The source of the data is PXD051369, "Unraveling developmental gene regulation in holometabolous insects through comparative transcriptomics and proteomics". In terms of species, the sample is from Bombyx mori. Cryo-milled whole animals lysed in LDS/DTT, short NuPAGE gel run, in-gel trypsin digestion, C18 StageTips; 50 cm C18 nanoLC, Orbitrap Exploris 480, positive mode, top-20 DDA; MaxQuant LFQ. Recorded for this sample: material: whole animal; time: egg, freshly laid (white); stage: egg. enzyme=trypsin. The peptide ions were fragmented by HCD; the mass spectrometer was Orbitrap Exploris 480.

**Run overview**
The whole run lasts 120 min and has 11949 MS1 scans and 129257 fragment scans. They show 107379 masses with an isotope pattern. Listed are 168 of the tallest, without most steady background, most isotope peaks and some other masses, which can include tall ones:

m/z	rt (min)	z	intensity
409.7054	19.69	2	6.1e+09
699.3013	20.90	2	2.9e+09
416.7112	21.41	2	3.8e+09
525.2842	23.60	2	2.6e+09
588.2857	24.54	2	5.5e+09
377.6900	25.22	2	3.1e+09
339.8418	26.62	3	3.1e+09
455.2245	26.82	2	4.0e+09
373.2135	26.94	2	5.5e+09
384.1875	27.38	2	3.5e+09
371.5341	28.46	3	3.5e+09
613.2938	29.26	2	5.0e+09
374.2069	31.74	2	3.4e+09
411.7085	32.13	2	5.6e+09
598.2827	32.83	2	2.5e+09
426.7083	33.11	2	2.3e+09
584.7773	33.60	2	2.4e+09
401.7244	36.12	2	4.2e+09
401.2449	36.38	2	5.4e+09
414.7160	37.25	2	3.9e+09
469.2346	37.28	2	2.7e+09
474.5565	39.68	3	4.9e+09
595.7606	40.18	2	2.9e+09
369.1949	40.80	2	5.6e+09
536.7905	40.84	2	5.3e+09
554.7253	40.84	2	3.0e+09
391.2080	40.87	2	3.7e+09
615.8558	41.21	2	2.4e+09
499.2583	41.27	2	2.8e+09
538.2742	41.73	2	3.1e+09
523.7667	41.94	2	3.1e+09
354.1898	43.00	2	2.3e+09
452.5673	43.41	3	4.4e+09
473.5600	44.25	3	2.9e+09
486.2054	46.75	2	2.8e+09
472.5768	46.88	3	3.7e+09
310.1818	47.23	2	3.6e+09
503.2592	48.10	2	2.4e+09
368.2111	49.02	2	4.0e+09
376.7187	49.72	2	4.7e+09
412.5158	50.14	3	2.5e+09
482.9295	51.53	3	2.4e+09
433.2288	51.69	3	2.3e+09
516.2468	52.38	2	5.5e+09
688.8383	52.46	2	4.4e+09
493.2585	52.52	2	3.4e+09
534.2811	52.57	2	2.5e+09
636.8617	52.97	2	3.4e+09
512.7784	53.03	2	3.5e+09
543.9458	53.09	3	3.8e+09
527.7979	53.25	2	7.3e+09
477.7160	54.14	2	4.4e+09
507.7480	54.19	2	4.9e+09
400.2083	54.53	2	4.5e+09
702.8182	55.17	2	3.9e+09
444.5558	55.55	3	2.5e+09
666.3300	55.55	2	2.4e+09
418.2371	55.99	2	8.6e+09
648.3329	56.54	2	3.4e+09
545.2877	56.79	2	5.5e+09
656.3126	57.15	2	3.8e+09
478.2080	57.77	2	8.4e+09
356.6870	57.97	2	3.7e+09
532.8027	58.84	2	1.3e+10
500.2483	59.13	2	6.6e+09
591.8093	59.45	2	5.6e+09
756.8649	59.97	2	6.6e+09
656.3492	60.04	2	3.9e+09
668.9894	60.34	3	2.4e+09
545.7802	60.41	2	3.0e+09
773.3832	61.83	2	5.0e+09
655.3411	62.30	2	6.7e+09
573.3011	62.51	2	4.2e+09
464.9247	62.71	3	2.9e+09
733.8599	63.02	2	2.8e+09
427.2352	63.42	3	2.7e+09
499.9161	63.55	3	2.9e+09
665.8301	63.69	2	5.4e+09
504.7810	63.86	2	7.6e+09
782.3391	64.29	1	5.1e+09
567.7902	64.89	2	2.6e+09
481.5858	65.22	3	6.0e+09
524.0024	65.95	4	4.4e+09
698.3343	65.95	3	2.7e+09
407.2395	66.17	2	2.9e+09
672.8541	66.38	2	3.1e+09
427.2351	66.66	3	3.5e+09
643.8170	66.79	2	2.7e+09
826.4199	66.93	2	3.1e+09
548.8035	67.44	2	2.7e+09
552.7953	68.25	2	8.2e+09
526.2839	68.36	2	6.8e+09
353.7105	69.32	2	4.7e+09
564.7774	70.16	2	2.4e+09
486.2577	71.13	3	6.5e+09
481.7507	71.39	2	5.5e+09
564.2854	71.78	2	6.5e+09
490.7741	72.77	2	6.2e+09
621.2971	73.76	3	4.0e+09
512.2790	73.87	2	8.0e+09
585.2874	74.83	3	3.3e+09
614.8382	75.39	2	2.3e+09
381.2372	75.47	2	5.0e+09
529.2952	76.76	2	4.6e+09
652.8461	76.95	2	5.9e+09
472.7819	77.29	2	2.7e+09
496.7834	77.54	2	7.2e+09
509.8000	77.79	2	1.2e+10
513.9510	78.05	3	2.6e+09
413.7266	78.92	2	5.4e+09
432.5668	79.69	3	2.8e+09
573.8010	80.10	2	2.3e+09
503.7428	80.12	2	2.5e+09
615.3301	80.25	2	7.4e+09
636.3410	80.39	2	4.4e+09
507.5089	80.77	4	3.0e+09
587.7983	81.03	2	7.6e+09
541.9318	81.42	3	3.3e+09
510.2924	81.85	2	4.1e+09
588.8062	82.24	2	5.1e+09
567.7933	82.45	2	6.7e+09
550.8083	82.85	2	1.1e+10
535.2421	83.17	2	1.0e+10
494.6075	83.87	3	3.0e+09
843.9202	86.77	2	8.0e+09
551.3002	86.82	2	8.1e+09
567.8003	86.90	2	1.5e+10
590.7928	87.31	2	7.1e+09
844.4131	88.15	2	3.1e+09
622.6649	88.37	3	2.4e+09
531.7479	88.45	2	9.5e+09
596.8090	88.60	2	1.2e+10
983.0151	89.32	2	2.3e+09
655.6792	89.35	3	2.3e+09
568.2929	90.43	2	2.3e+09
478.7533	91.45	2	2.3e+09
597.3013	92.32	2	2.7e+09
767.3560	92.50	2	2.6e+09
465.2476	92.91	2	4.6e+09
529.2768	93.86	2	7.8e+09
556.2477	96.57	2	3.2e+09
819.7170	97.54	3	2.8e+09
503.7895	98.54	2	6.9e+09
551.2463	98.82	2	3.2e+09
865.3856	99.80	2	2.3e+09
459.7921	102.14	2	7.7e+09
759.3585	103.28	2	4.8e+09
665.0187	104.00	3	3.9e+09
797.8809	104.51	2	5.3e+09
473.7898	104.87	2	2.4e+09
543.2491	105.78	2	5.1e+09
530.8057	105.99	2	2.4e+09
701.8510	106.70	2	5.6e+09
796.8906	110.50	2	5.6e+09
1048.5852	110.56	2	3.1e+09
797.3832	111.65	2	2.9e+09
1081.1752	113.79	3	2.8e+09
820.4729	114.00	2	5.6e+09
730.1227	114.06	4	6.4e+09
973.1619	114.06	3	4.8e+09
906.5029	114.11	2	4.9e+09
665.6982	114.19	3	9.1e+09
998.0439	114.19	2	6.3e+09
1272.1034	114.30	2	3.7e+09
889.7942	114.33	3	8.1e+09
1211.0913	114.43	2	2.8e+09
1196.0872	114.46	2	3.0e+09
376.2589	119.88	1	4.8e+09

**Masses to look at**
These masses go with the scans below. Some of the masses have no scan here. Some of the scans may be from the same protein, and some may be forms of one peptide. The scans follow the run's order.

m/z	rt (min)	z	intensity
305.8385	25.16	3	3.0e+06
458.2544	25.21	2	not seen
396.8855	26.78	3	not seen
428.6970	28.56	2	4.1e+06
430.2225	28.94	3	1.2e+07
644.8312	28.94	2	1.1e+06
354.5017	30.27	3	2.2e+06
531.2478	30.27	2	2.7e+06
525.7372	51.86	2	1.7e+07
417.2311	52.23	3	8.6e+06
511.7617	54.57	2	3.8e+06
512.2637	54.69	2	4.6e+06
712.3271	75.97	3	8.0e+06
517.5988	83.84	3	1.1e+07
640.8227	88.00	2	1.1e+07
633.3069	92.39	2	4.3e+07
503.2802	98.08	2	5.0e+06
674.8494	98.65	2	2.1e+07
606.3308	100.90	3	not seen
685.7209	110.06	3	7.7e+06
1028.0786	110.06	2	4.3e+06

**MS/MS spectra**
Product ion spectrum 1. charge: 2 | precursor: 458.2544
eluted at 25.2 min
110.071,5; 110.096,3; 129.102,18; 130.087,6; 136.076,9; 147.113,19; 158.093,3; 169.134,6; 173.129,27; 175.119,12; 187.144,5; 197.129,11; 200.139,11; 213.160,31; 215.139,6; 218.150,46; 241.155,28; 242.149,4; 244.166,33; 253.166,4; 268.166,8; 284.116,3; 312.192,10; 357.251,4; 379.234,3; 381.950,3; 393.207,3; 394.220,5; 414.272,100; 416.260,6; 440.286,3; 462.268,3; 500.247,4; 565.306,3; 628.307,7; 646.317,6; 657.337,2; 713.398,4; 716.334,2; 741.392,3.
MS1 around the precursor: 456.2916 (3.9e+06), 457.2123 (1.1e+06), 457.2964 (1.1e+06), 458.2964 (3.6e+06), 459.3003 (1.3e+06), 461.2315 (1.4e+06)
Assignments:
158.093 → y1-NH3
175.119 → y1
253.166 → b2-NH3
416.260 → y4
500.247 → b4
628.307 → b6
646.317 → y6
713.398 → a7
741.392 → b7
Ranked matches: {"LRDDGAIR": 0.90}

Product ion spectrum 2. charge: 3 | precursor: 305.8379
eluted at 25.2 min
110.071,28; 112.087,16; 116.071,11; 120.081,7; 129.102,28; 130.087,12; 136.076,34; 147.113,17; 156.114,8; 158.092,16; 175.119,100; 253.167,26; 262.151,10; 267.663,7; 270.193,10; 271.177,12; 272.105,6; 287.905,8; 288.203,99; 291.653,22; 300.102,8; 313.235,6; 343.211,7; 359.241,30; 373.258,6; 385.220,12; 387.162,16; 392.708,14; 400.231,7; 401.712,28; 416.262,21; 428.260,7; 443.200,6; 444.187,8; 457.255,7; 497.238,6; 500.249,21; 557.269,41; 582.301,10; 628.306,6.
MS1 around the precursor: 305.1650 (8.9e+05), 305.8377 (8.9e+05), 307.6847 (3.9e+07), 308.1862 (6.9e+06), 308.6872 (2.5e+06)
Same neutral mass as scan 1, at another charge and at about the same time. Recurring here: scan 1's b4, b6, y1 and y4.
Assignments:
112.087 → immonium R-NH3
158.092 → y1-NH3
175.119 → y1
253.167 → b2-NH3
270.193 → b2
271.177 → y2-NH3
288.203 → y2
359.241 → y3
385.220 → b3
387.162 → int RDD
392.708 → y7-H2O++
401.712 → y7++
416.262 → y4
444.187 → int RDDG
500.249 → b4
557.269 → b5
628.306 → b6
Ranked matches: {"LRDDGAIR": 0.99}

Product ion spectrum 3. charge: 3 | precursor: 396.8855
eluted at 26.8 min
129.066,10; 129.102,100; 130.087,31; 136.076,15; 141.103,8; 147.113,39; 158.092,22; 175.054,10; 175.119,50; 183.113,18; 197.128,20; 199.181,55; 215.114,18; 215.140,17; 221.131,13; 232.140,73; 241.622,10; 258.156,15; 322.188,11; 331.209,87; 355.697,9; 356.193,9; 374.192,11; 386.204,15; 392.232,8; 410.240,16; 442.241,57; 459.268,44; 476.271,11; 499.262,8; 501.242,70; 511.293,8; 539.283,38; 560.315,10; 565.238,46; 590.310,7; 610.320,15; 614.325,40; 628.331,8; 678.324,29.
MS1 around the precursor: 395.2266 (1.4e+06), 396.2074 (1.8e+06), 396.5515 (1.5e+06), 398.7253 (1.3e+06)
Assignments:
158.092 → y1-NH3
175.119 → y1
215.114 → y2-NH3
215.140 → a2
232.140 → y2
331.209 → y3
386.204 → int KGEA
410.240 → b4-H2O
442.241 → y4-NH3
459.268 → y4
539.283 → b5-H2O
560.315 → y5
610.320 → b6-H2O
614.325 → y6-NH3
628.331 → b6
Ranked matches: {"EIKGEATQVGR with an M+1 precursor": 0.99}

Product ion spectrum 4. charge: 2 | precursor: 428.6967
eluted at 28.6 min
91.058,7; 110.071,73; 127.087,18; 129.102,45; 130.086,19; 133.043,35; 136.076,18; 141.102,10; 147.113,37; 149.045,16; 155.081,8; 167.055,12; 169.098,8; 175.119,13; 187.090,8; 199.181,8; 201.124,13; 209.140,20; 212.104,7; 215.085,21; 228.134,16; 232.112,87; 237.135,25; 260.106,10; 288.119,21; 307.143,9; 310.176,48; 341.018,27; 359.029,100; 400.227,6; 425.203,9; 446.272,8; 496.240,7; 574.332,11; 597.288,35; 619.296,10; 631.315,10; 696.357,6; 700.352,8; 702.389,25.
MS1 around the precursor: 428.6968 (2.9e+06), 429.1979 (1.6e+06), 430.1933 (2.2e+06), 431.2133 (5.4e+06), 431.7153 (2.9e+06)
Assignments:
129.102 → y1-H2O
130.086 → y1-NH3
133.043 → a1
136.076 → immonium Y
147.113 → y1
232.112 → a2
260.106 → b2
288.119 → int TAD
310.176 → y2
425.203 → y3
496.240 → y4
597.288 → y5
696.357 → y6
Ranked matches: {"C(+57.02)VTADYK": 0.99}

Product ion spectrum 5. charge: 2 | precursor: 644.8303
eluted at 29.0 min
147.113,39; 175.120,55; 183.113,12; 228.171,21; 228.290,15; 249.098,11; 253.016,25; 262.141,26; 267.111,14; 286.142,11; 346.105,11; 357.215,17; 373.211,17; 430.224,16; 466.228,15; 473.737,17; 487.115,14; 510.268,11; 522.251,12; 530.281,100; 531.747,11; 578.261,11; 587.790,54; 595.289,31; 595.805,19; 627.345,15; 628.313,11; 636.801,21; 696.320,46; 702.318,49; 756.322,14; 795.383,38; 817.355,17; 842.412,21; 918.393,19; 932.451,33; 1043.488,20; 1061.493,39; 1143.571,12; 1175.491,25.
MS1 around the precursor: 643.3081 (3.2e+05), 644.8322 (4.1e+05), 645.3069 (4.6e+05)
Assignments:
147.113 → y1
228.171 → b2
262.141 → y2
357.215 → b3
466.228 → y4
522.251 → y9-H2O++
595.289 → y10++
696.320 → y6
795.383 → y7
932.451 → y8
1043.488 → y9-H2O
1061.493 → y9
Ranked matches: {"VKEHVTEGFDK": 0.99}

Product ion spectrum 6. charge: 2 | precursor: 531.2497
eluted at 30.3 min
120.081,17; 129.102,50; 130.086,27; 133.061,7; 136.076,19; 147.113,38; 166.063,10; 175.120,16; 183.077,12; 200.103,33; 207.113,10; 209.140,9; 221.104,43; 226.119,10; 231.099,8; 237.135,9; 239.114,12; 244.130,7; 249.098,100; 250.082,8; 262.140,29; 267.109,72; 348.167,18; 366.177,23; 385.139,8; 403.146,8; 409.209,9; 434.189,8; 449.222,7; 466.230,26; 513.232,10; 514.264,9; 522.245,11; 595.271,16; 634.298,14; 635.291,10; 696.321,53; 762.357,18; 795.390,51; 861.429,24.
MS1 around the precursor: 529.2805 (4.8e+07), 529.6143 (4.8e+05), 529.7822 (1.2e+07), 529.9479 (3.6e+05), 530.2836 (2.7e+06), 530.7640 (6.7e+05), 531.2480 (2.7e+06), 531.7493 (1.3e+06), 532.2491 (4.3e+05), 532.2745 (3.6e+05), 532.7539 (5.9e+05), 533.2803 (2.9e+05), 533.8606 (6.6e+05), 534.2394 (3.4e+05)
Relative to scan 5, the neutral mass is about 227.16 Da lighter. The peaks in common include scan 5's y1, y2, y4, y6 and y7.
Assignments:
120.081 → immonium F
129.102 → y1-H2O
130.086 → y1-NH3
147.113 → y1
209.140 → int HV-CO
231.099 → int TE
237.135 → int HV
239.114 → a2
244.130 → y2-H2O
249.098 → b2-H2O
262.140 → y2
267.109 → b2
348.167 → b3-H2O
366.177 → b3
409.209 → y3
466.230 → y4
522.245 → precursor-H2O++
595.271 → y5
696.321 → y6
795.390 → y7
Ranked matches: {"EHVTEGFDK": 0.99}

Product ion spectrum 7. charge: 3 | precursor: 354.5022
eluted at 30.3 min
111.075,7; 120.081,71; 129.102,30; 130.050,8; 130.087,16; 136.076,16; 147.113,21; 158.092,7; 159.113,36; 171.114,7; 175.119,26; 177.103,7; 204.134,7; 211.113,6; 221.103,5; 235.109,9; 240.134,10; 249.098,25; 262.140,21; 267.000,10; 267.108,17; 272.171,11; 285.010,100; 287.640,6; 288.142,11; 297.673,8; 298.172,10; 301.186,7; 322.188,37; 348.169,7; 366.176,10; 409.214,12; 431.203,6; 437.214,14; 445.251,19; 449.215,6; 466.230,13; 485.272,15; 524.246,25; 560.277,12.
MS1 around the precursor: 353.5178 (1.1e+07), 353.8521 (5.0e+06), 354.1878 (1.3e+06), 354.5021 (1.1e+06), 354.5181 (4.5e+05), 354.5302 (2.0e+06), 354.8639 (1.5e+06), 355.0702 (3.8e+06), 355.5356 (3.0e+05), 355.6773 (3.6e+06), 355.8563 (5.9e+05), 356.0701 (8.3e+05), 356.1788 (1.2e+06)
The same neutral mass as scan 6, in a different charge state and at about the same time. Shared peaks include scan 6's b2, b3, y1, y2 and y4.
Assignments:
120.081 → immonium F
129.102 → y1-H2O
130.087 → y1-NH3
147.113 → y1
249.098 → b2-H2O
262.140 → y2
267.108 → b2
348.169 → b3-H2O
366.176 → b3
449.215 → b4-H2O
466.230 → y4
Ranked matches: {"EHVTEGFDK": 0.99}

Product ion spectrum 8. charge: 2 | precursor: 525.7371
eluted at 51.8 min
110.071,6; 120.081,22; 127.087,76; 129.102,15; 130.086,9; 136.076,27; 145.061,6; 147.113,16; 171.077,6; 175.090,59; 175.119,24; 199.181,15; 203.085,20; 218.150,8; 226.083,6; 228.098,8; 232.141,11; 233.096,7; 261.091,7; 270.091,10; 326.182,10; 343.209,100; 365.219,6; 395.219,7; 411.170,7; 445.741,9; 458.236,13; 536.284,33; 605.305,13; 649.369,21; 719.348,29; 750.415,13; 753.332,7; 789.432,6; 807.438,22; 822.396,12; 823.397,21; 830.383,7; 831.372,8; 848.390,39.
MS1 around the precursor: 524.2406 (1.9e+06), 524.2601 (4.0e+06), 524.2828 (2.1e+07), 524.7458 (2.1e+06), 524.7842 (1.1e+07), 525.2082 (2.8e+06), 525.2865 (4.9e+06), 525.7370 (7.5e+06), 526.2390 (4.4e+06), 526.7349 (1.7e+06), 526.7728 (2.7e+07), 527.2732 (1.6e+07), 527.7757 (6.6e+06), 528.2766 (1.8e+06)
Assignments:
120.081 → immonium F
175.090 → a2
175.119 → y1
203.085 → b2
233.096 → int ME-CO
261.091 → int ME
326.182 → y3-NH3
343.209 → y3
458.236 → y4
605.305 → y5
719.348 → y6
830.383 → y7-H2O
831.372 → y7-NH3
848.390 → y7
Ranked matches: {"AMENFDPAR": 0.99}

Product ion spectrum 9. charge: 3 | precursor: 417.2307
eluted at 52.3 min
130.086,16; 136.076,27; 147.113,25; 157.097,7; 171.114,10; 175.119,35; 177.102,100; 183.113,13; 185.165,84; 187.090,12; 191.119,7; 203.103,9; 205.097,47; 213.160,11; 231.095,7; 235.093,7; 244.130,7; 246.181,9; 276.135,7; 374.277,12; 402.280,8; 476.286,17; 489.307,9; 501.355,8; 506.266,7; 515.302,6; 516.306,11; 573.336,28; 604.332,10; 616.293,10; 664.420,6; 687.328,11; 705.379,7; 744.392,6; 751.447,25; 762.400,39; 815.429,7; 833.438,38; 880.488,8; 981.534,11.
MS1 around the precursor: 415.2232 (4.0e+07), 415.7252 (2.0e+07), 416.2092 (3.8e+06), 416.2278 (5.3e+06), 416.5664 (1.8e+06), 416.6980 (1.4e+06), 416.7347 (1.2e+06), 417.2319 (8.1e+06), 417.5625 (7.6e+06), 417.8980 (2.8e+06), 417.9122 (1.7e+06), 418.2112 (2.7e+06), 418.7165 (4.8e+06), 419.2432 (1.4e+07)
Assignments:
130.086 → y1-NH3
147.113 → y1
185.165 → a2
213.160 → b2
246.181 → y2
276.135 → int GFA
374.277 → y3
489.307 → y4
604.332 → y5
705.379 → y6
744.392 → y7-H2O
762.400 → y7
815.429 → y8-H2O
833.438 → y8
Ranked matches: {"VIGFAGTDDKVK": 0.99}

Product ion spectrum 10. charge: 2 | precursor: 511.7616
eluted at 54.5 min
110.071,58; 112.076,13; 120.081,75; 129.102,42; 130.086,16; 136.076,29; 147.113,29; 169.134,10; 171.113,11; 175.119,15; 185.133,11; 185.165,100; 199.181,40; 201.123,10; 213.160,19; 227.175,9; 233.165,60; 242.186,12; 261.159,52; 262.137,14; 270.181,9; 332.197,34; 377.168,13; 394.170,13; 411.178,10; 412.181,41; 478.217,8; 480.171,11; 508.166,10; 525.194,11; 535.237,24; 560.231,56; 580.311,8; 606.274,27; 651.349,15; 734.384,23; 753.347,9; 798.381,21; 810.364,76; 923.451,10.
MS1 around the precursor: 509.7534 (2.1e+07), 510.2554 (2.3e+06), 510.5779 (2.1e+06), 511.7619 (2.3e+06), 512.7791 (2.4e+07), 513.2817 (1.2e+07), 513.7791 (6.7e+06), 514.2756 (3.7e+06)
Compared with scan 9, the neutral mass is about 227.16 Da lighter. Shared peaks include scan 9's b2 and y1. Moved by the same mass: that scan's y5 to 377.168 (y3 here), y6 to 478.217 (y4 here), y7 to 535.237 (y5 here), y8 to 606.274 (y6 here).
Assignments:
120.081 → immonium F
129.102 → y1-H2O
130.086 → y1-NH3
147.113 → y1
171.113 → int IG
185.165 → a2
213.160 → b2
242.186 → a3
262.137 → y2
270.181 → b3
377.168 → y3
478.217 → y4
535.237 → y5
606.274 → y6
753.347 → y7
810.364 → y8
923.451 → y9
Ranked matches: {"VIGFAGTDDK": 0.99}

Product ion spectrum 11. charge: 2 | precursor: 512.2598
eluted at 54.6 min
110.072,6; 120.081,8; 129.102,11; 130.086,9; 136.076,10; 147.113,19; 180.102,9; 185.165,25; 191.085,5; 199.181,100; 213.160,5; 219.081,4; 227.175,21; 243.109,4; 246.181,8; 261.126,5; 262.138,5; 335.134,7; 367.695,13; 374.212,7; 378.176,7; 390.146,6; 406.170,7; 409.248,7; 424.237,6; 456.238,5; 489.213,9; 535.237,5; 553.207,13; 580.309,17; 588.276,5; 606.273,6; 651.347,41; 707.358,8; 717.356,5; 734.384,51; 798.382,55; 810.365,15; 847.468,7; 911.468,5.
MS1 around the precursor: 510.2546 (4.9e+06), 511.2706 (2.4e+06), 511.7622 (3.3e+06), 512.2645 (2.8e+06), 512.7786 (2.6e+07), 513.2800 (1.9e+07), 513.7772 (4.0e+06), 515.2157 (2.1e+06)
Assignments:
120.081 → immonium F
129.102 → y1-H2O
130.086 → y1-NH3
147.113 → y1
185.165 → a2
213.160 → b2
262.138 → y2
535.237 → y5
606.273 → y6
810.365 → y8
Ranked matches: {"VIGFAGTDDK with an M+1 precursor": 0.80}

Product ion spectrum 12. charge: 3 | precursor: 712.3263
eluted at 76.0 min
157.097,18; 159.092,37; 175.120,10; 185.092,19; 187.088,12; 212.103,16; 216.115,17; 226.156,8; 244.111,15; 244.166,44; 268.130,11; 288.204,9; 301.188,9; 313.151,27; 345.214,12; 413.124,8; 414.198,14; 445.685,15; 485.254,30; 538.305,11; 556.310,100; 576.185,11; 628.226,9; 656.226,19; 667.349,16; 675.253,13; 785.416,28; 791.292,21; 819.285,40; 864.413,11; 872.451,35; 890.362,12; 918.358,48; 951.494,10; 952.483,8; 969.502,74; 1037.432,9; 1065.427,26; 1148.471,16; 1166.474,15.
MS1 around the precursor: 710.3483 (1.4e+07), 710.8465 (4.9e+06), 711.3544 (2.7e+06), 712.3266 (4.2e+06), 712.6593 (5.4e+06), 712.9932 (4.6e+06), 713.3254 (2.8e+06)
Assignments:
157.097 → int PS-CO
159.092 → immonium W
185.092 → int PS
212.103 → int PN
216.115 → a2
226.156 → y2-H2O
244.111 → b2
244.166 → y2
313.151 → int PNT
345.214 → y3
413.124 → int C(+57.02)DH
414.198 → int PSTQ
485.254 → y9++
538.305 → y5-H2O
556.310 → y5
576.185 → int C(+57.02)DHY
628.226 → a5
656.226 → b5
785.416 → y7
791.292 → a6
819.285 → b6
872.451 → y8
890.362 → a7
918.358 → b7
951.494 → y9-H2O
952.483 → y9-NH3
969.502 → y9
1037.432 → a8
1065.427 → b8
1148.471 → b9-H2O
1166.474 → b9
Ranked matches: {"GWC(+57.02)DHYVFTPSTQPNTPK": 0.99}

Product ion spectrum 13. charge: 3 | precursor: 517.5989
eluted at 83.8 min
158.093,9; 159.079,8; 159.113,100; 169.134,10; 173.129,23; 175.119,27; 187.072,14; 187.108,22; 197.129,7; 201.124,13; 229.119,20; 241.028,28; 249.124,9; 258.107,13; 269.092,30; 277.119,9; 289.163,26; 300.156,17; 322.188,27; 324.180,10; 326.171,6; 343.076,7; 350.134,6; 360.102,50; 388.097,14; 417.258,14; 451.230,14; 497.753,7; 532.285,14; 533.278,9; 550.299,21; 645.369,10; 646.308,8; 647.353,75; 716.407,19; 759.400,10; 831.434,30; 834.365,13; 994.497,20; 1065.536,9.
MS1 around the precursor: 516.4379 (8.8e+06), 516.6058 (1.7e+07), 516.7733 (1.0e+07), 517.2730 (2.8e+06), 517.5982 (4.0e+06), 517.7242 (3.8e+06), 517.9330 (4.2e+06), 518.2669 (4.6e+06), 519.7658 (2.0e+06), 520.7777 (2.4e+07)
Assignments:
158.093 → y1-NH3
159.079 → int DA-CO
159.113 → a2
175.119 → y1
187.072 → int DA
187.108 → b2
201.124 → int LD-CO
229.119 → int LD
258.107 → int DAA
289.163 → y2
300.156 → int LDA
350.134 → int AYD
417.258 → y3
497.753 → y8++
532.285 → y4
645.369 → y5
716.407 → y6
831.434 → y7
994.497 → y8
1065.536 → y9
Ranked matches: {"SVLDAAYDAIDKNR": 0.99}

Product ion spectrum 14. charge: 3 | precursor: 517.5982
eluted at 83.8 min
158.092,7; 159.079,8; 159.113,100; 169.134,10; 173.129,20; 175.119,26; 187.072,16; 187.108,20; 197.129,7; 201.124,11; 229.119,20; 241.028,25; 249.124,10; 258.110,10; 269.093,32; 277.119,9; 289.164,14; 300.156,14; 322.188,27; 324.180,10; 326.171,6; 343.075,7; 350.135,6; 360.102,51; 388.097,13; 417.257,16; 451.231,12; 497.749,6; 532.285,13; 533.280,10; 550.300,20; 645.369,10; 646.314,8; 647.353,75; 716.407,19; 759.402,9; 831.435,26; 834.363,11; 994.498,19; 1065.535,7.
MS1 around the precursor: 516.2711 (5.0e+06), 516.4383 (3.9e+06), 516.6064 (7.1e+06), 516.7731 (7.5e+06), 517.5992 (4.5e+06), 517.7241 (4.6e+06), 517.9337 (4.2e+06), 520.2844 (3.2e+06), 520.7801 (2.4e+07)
The same precursor as scan 13 and at about the same time. Recurring here: that scan's y3, y4, y5, y6, y7, y8, y8++ and y9.
Assignments:
158.092 → y1-NH3
159.113 → a2
175.119 → y1
187.108 → b2
258.110 → int DAA
289.164 → y2
300.156 → int LDA
350.135 → int AYD
417.257 → y3
497.749 → y8++
532.285 → y4
645.369 → y5
716.407 → y6
831.435 → y7
994.498 → y8
1065.535 → y9
Ranked matches: {"SVLDAAYDAIDKNR": 0.99}

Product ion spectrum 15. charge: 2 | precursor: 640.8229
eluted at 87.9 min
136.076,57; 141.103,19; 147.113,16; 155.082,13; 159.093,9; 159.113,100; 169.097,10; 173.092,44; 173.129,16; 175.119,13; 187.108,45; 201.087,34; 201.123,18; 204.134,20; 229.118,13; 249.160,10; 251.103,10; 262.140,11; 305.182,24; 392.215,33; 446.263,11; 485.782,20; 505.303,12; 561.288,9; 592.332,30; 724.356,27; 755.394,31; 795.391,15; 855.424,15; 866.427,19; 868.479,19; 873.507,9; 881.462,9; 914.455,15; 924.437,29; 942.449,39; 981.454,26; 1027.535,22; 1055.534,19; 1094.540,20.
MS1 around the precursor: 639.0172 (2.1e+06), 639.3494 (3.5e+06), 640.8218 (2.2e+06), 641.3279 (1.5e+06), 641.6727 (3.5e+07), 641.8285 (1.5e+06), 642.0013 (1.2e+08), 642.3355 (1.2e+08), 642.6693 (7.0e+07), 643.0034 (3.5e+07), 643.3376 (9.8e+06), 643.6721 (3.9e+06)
Compared with scan 14, this peptide measures about 270.14 Da lighter. Shared peaks include scan 14's b2. Moved by the same mass: that scan's y3 to 147.113 (y1 here), y4 to 262.140 (y2 here), y6 to 446.263 (y4 here), y7 to 561.288 (y5 here), y8 to 724.356 (y6 here).
Assignments:
136.076 → immonium Y
147.113 → y1
159.113 → a2
169.097 → b2-H2O
187.108 → b2
201.123 → int LD-CO
229.118 → int LD
262.140 → y2
446.263 → y4
561.288 → y5
724.356 → y6
795.391 → y7
866.427 → y8
981.454 → y9
1094.540 → y10
Ranked matches: {"SVLDAAYDAIDK": 0.99}

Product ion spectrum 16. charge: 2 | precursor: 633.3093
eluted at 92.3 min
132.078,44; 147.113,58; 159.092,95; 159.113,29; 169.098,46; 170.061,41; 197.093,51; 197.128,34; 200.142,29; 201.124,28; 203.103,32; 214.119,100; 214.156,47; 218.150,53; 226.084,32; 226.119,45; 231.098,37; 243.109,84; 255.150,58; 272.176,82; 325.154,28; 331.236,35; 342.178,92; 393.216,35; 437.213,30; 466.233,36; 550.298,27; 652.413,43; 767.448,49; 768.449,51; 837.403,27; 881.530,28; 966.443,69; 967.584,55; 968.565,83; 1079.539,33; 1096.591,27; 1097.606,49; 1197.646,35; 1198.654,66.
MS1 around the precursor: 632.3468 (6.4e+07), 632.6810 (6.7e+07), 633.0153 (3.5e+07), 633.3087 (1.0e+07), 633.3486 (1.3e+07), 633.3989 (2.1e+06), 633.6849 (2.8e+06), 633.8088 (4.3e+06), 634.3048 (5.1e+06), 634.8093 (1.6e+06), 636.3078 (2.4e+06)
Assignments:
147.113 → y1
159.092 → immonium W
272.176 → a2
466.233 → y4
837.403 → y7
966.443 → y8
1079.539 → y9
Ranked matches: {"WLEEELGFDK": 0.99}
Probable co-eluting peptide: VNQIGSVTESIDAHLLAK (3+, m/z 632.35): b2 214.119, y2 218.150, y3 331.236, b3 342.178, y6 652.413, y7 767.448, y11 1197.646

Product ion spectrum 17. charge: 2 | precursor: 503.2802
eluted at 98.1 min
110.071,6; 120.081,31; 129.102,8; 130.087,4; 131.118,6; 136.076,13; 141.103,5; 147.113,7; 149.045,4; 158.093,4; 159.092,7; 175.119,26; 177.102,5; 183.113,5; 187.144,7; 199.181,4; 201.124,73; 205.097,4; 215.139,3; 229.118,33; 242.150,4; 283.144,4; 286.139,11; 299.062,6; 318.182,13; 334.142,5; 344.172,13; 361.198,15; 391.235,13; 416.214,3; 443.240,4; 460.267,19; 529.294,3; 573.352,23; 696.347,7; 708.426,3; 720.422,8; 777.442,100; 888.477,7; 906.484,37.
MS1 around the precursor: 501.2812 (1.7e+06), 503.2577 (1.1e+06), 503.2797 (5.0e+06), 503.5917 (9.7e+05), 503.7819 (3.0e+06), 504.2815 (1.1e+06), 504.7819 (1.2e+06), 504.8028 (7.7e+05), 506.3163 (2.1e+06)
Assignments:
120.081 → immonium F
158.093 → y1-NH3
159.092 → immonium W
175.119 → y1
177.102 → int GF-CO
201.124 → a2
205.097 → int GF
229.118 → b2
286.139 → b3
318.182 → int GFL
334.142 → int EGF
344.172 → y2-NH3
361.198 → y2
443.240 → y3-NH3
460.267 → y3
573.352 → y4
720.422 → y5
777.442 → y6
888.477 → y7-H2O
906.484 → y7
Ranked matches: {"VEGFLVWR": 0.99}

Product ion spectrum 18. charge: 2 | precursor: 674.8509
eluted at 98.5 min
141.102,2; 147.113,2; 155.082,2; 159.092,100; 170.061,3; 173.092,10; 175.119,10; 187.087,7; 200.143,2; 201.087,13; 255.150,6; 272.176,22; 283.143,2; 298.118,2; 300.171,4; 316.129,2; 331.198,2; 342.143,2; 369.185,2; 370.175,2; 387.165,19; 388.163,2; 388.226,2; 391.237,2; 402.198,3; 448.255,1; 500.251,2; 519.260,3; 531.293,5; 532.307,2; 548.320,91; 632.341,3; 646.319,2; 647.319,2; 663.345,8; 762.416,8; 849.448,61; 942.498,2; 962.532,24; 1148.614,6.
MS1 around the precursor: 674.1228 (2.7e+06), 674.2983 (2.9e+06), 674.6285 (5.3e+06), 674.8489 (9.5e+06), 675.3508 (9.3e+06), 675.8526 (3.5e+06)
Assignments:
159.092 → immonium W
173.092 → a2
175.119 → y1
201.087 → b2
272.176 → int WI-CO
298.118 → int EW-H2O
300.171 → int WI
316.129 → int EW
387.165 → b3
500.251 → b4
531.293 → y4-NH3
548.320 → y4
646.319 → y5-NH3
663.345 → y5
762.416 → y6
849.448 → y7
962.532 → y8
1148.614 → y9
Ranked matches: {"AEWISVDPYLR": 0.99}

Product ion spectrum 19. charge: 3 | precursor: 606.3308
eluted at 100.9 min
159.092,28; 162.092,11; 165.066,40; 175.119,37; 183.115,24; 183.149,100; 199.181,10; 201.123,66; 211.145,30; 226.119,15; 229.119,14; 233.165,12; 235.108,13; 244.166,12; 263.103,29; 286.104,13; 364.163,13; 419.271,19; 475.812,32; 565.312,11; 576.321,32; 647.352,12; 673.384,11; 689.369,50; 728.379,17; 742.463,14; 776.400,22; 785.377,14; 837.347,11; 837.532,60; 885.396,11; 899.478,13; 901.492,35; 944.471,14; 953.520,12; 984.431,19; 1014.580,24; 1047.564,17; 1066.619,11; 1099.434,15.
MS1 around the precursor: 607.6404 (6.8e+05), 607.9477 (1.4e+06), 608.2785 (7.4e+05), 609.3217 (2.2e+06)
Assignments:
175.119 → y1
201.123 → a2
229.119 → b2
364.163 → int PEH
576.321 → y9++
673.384 → y5
689.369 → y11++
901.492 → y7
1014.580 → y8
Ranked matches: {"EVPIPEHIDIFHLTR with an M+1 precursor": 0.99}

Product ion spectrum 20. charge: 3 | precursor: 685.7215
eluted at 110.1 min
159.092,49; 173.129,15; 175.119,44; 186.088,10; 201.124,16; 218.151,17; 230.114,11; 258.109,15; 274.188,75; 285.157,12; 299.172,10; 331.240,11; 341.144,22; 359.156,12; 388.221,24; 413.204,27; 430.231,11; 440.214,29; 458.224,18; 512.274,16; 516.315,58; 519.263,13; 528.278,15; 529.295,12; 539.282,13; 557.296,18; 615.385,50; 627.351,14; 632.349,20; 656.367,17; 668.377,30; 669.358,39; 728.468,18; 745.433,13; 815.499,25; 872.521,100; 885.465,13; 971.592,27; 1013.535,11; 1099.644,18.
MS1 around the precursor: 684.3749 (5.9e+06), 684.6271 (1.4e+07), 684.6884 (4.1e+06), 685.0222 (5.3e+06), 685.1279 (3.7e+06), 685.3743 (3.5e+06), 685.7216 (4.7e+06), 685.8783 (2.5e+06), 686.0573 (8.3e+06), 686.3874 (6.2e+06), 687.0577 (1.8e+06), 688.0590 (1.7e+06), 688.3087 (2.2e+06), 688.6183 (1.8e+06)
Assignments:
186.088 → int GQ
201.124 → y2-NH3
218.151 → y2
230.114 → a3
258.109 → b3
285.157 → int VGQ
299.172 → int GQI
331.240 → y3
341.144 → b4-H2O
359.156 → b4
430.231 → a5
440.214 → b5-H2O
458.224 → b5
516.315 → y5
529.295 → a6
539.282 → b6-H2O
557.296 → b6
615.385 → y6
656.367 → b7
728.468 → y7
815.499 → y8
872.521 → y9
885.465 → b10
971.592 → y10
1013.535 → b12
1099.644 → y12
Ranked matches: {"AGETVVVTGAAGAVGSLVGQIAK": 0.99}

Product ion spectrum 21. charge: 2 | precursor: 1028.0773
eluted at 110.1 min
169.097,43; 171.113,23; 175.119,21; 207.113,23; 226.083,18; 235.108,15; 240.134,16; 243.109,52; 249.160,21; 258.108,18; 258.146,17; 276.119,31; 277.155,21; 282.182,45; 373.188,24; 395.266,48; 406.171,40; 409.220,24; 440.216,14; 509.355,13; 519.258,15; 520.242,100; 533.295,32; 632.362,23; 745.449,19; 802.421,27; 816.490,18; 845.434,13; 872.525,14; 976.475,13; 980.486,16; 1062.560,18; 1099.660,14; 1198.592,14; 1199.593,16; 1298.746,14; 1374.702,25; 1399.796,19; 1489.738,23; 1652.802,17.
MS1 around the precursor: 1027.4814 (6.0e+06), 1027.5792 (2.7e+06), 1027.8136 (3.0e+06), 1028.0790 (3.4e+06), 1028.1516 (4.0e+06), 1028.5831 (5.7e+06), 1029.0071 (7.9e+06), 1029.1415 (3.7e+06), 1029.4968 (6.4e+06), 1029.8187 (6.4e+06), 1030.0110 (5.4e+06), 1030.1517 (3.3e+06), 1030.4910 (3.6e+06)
Same neutral mass as scan 20, at another charge and at about the same time. The peaks in common include that scan's b3, y9 and y12.
Assignments:
258.108 → b3
440.216 → b5-H2O
872.525 → y9
1099.660 → y12
1298.746 → y15
1399.796 → y16
Ranked matches: {"AGETVVVTGAAGAVGSLVGQIAK": 0.60}

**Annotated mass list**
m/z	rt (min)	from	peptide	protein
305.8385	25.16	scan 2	LRDDGAIR	Lipocalin/cytosolic fatty-acid binding domain-containing protein (A0A8R1WL13)
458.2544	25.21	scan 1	LRDDGAIR	Lipocalin/cytosolic fatty-acid binding domain-containing protein (A0A8R1WL13)
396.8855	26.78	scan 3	EIKGEATQVGR with an M+1 precursor	Lipocalin/cytosolic fatty-acid binding domain-containing protein (A0A8R1WL13)
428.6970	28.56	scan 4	C(+57.02)VTADYK	Lipocalin/cytosolic fatty-acid binding domain-containing protein (A0A8R1WL13)
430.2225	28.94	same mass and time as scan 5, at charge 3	VKEHVTEGFDK	Prostaglandin reductase 1 (Q1HPR4)
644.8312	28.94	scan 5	VKEHVTEGFDK	Prostaglandin reductase 1 (Q1HPR4)
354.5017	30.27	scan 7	EHVTEGFDK	Prostaglandin reductase 1 (Q1HPR4)
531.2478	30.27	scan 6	EHVTEGFDK	Prostaglandin reductase 1 (Q1HPR4)
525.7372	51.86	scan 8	AMENFDPAR	Lipocalin/cytosolic fatty-acid binding domain-containing protein (A0A8R1WL13)
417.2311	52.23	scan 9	VIGFAGTDDKVK	Prostaglandin reductase 1 (Q1HPR4)
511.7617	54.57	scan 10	VIGFAGTDDK	Prostaglandin reductase 1 (Q1HPR4)
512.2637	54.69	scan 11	VIGFAGTDDK with an M+1 precursor (uncertain)	Prostaglandin reductase 1 (Q1HPR4), if the peptide is right
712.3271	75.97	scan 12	GWC(+57.02)DHYVFTPSTQPNTPK	Prostaglandin reductase 1 (Q1HPR4)
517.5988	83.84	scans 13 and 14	SVLDAAYDAIDKNR	Lipocalin/cytosolic fatty-acid binding domain-containing protein (A0A8R1WL13)
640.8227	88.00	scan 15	SVLDAAYDAIDK	Lipocalin/cytosolic fatty-acid binding domain-containing protein (A0A8R1WL13)
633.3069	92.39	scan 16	WLEEELGFDK	Prostaglandin reductase 1 (Q1HPR4)
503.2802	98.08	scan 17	VEGFLVWR	Prostaglandin reductase 1 (Q1HPR4)
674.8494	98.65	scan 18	AEWISVDPYLR	Prostaglandin reductase 1 (Q1HPR4)
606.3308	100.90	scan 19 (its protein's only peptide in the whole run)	EVPIPEHIDIFHLTR with an M+1 precursor	ATP-binding cassette sub-family F member 2 (Q1HQD2) (rests on one peptide)
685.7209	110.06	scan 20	AGETVVVTGAAGAVGSLVGQIAK	Prostaglandin reductase 1 (Q1HPR4)
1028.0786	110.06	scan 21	AGETVVVTGAAGAVGSLVGQIAK (uncertain)	Prostaglandin reductase 1 (Q1HPR4), if the peptide is right

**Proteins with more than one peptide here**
- Scans 1, 2, 3, 4, 8, 13, 14 and 15: 6 peptides of Lipocalin/cytosolic fatty-acid binding domain-containing protein (A0A8R1WL13). These scans cover residues 42-50, 71-85, 100-110 and 170-183 of its 202 residues.
- Scans 5, 6, 7, 9, 10, 12, 16, 17, 18 and 20: 9 peptides of Prostaglandin reductase 1 (778466, Q1HPR4). These scans cover residues 41-51, 90-107, 147-169, 175-196, 275-282 and 304-314 of its 335 residues. Scans 11 and 21 may belong here too.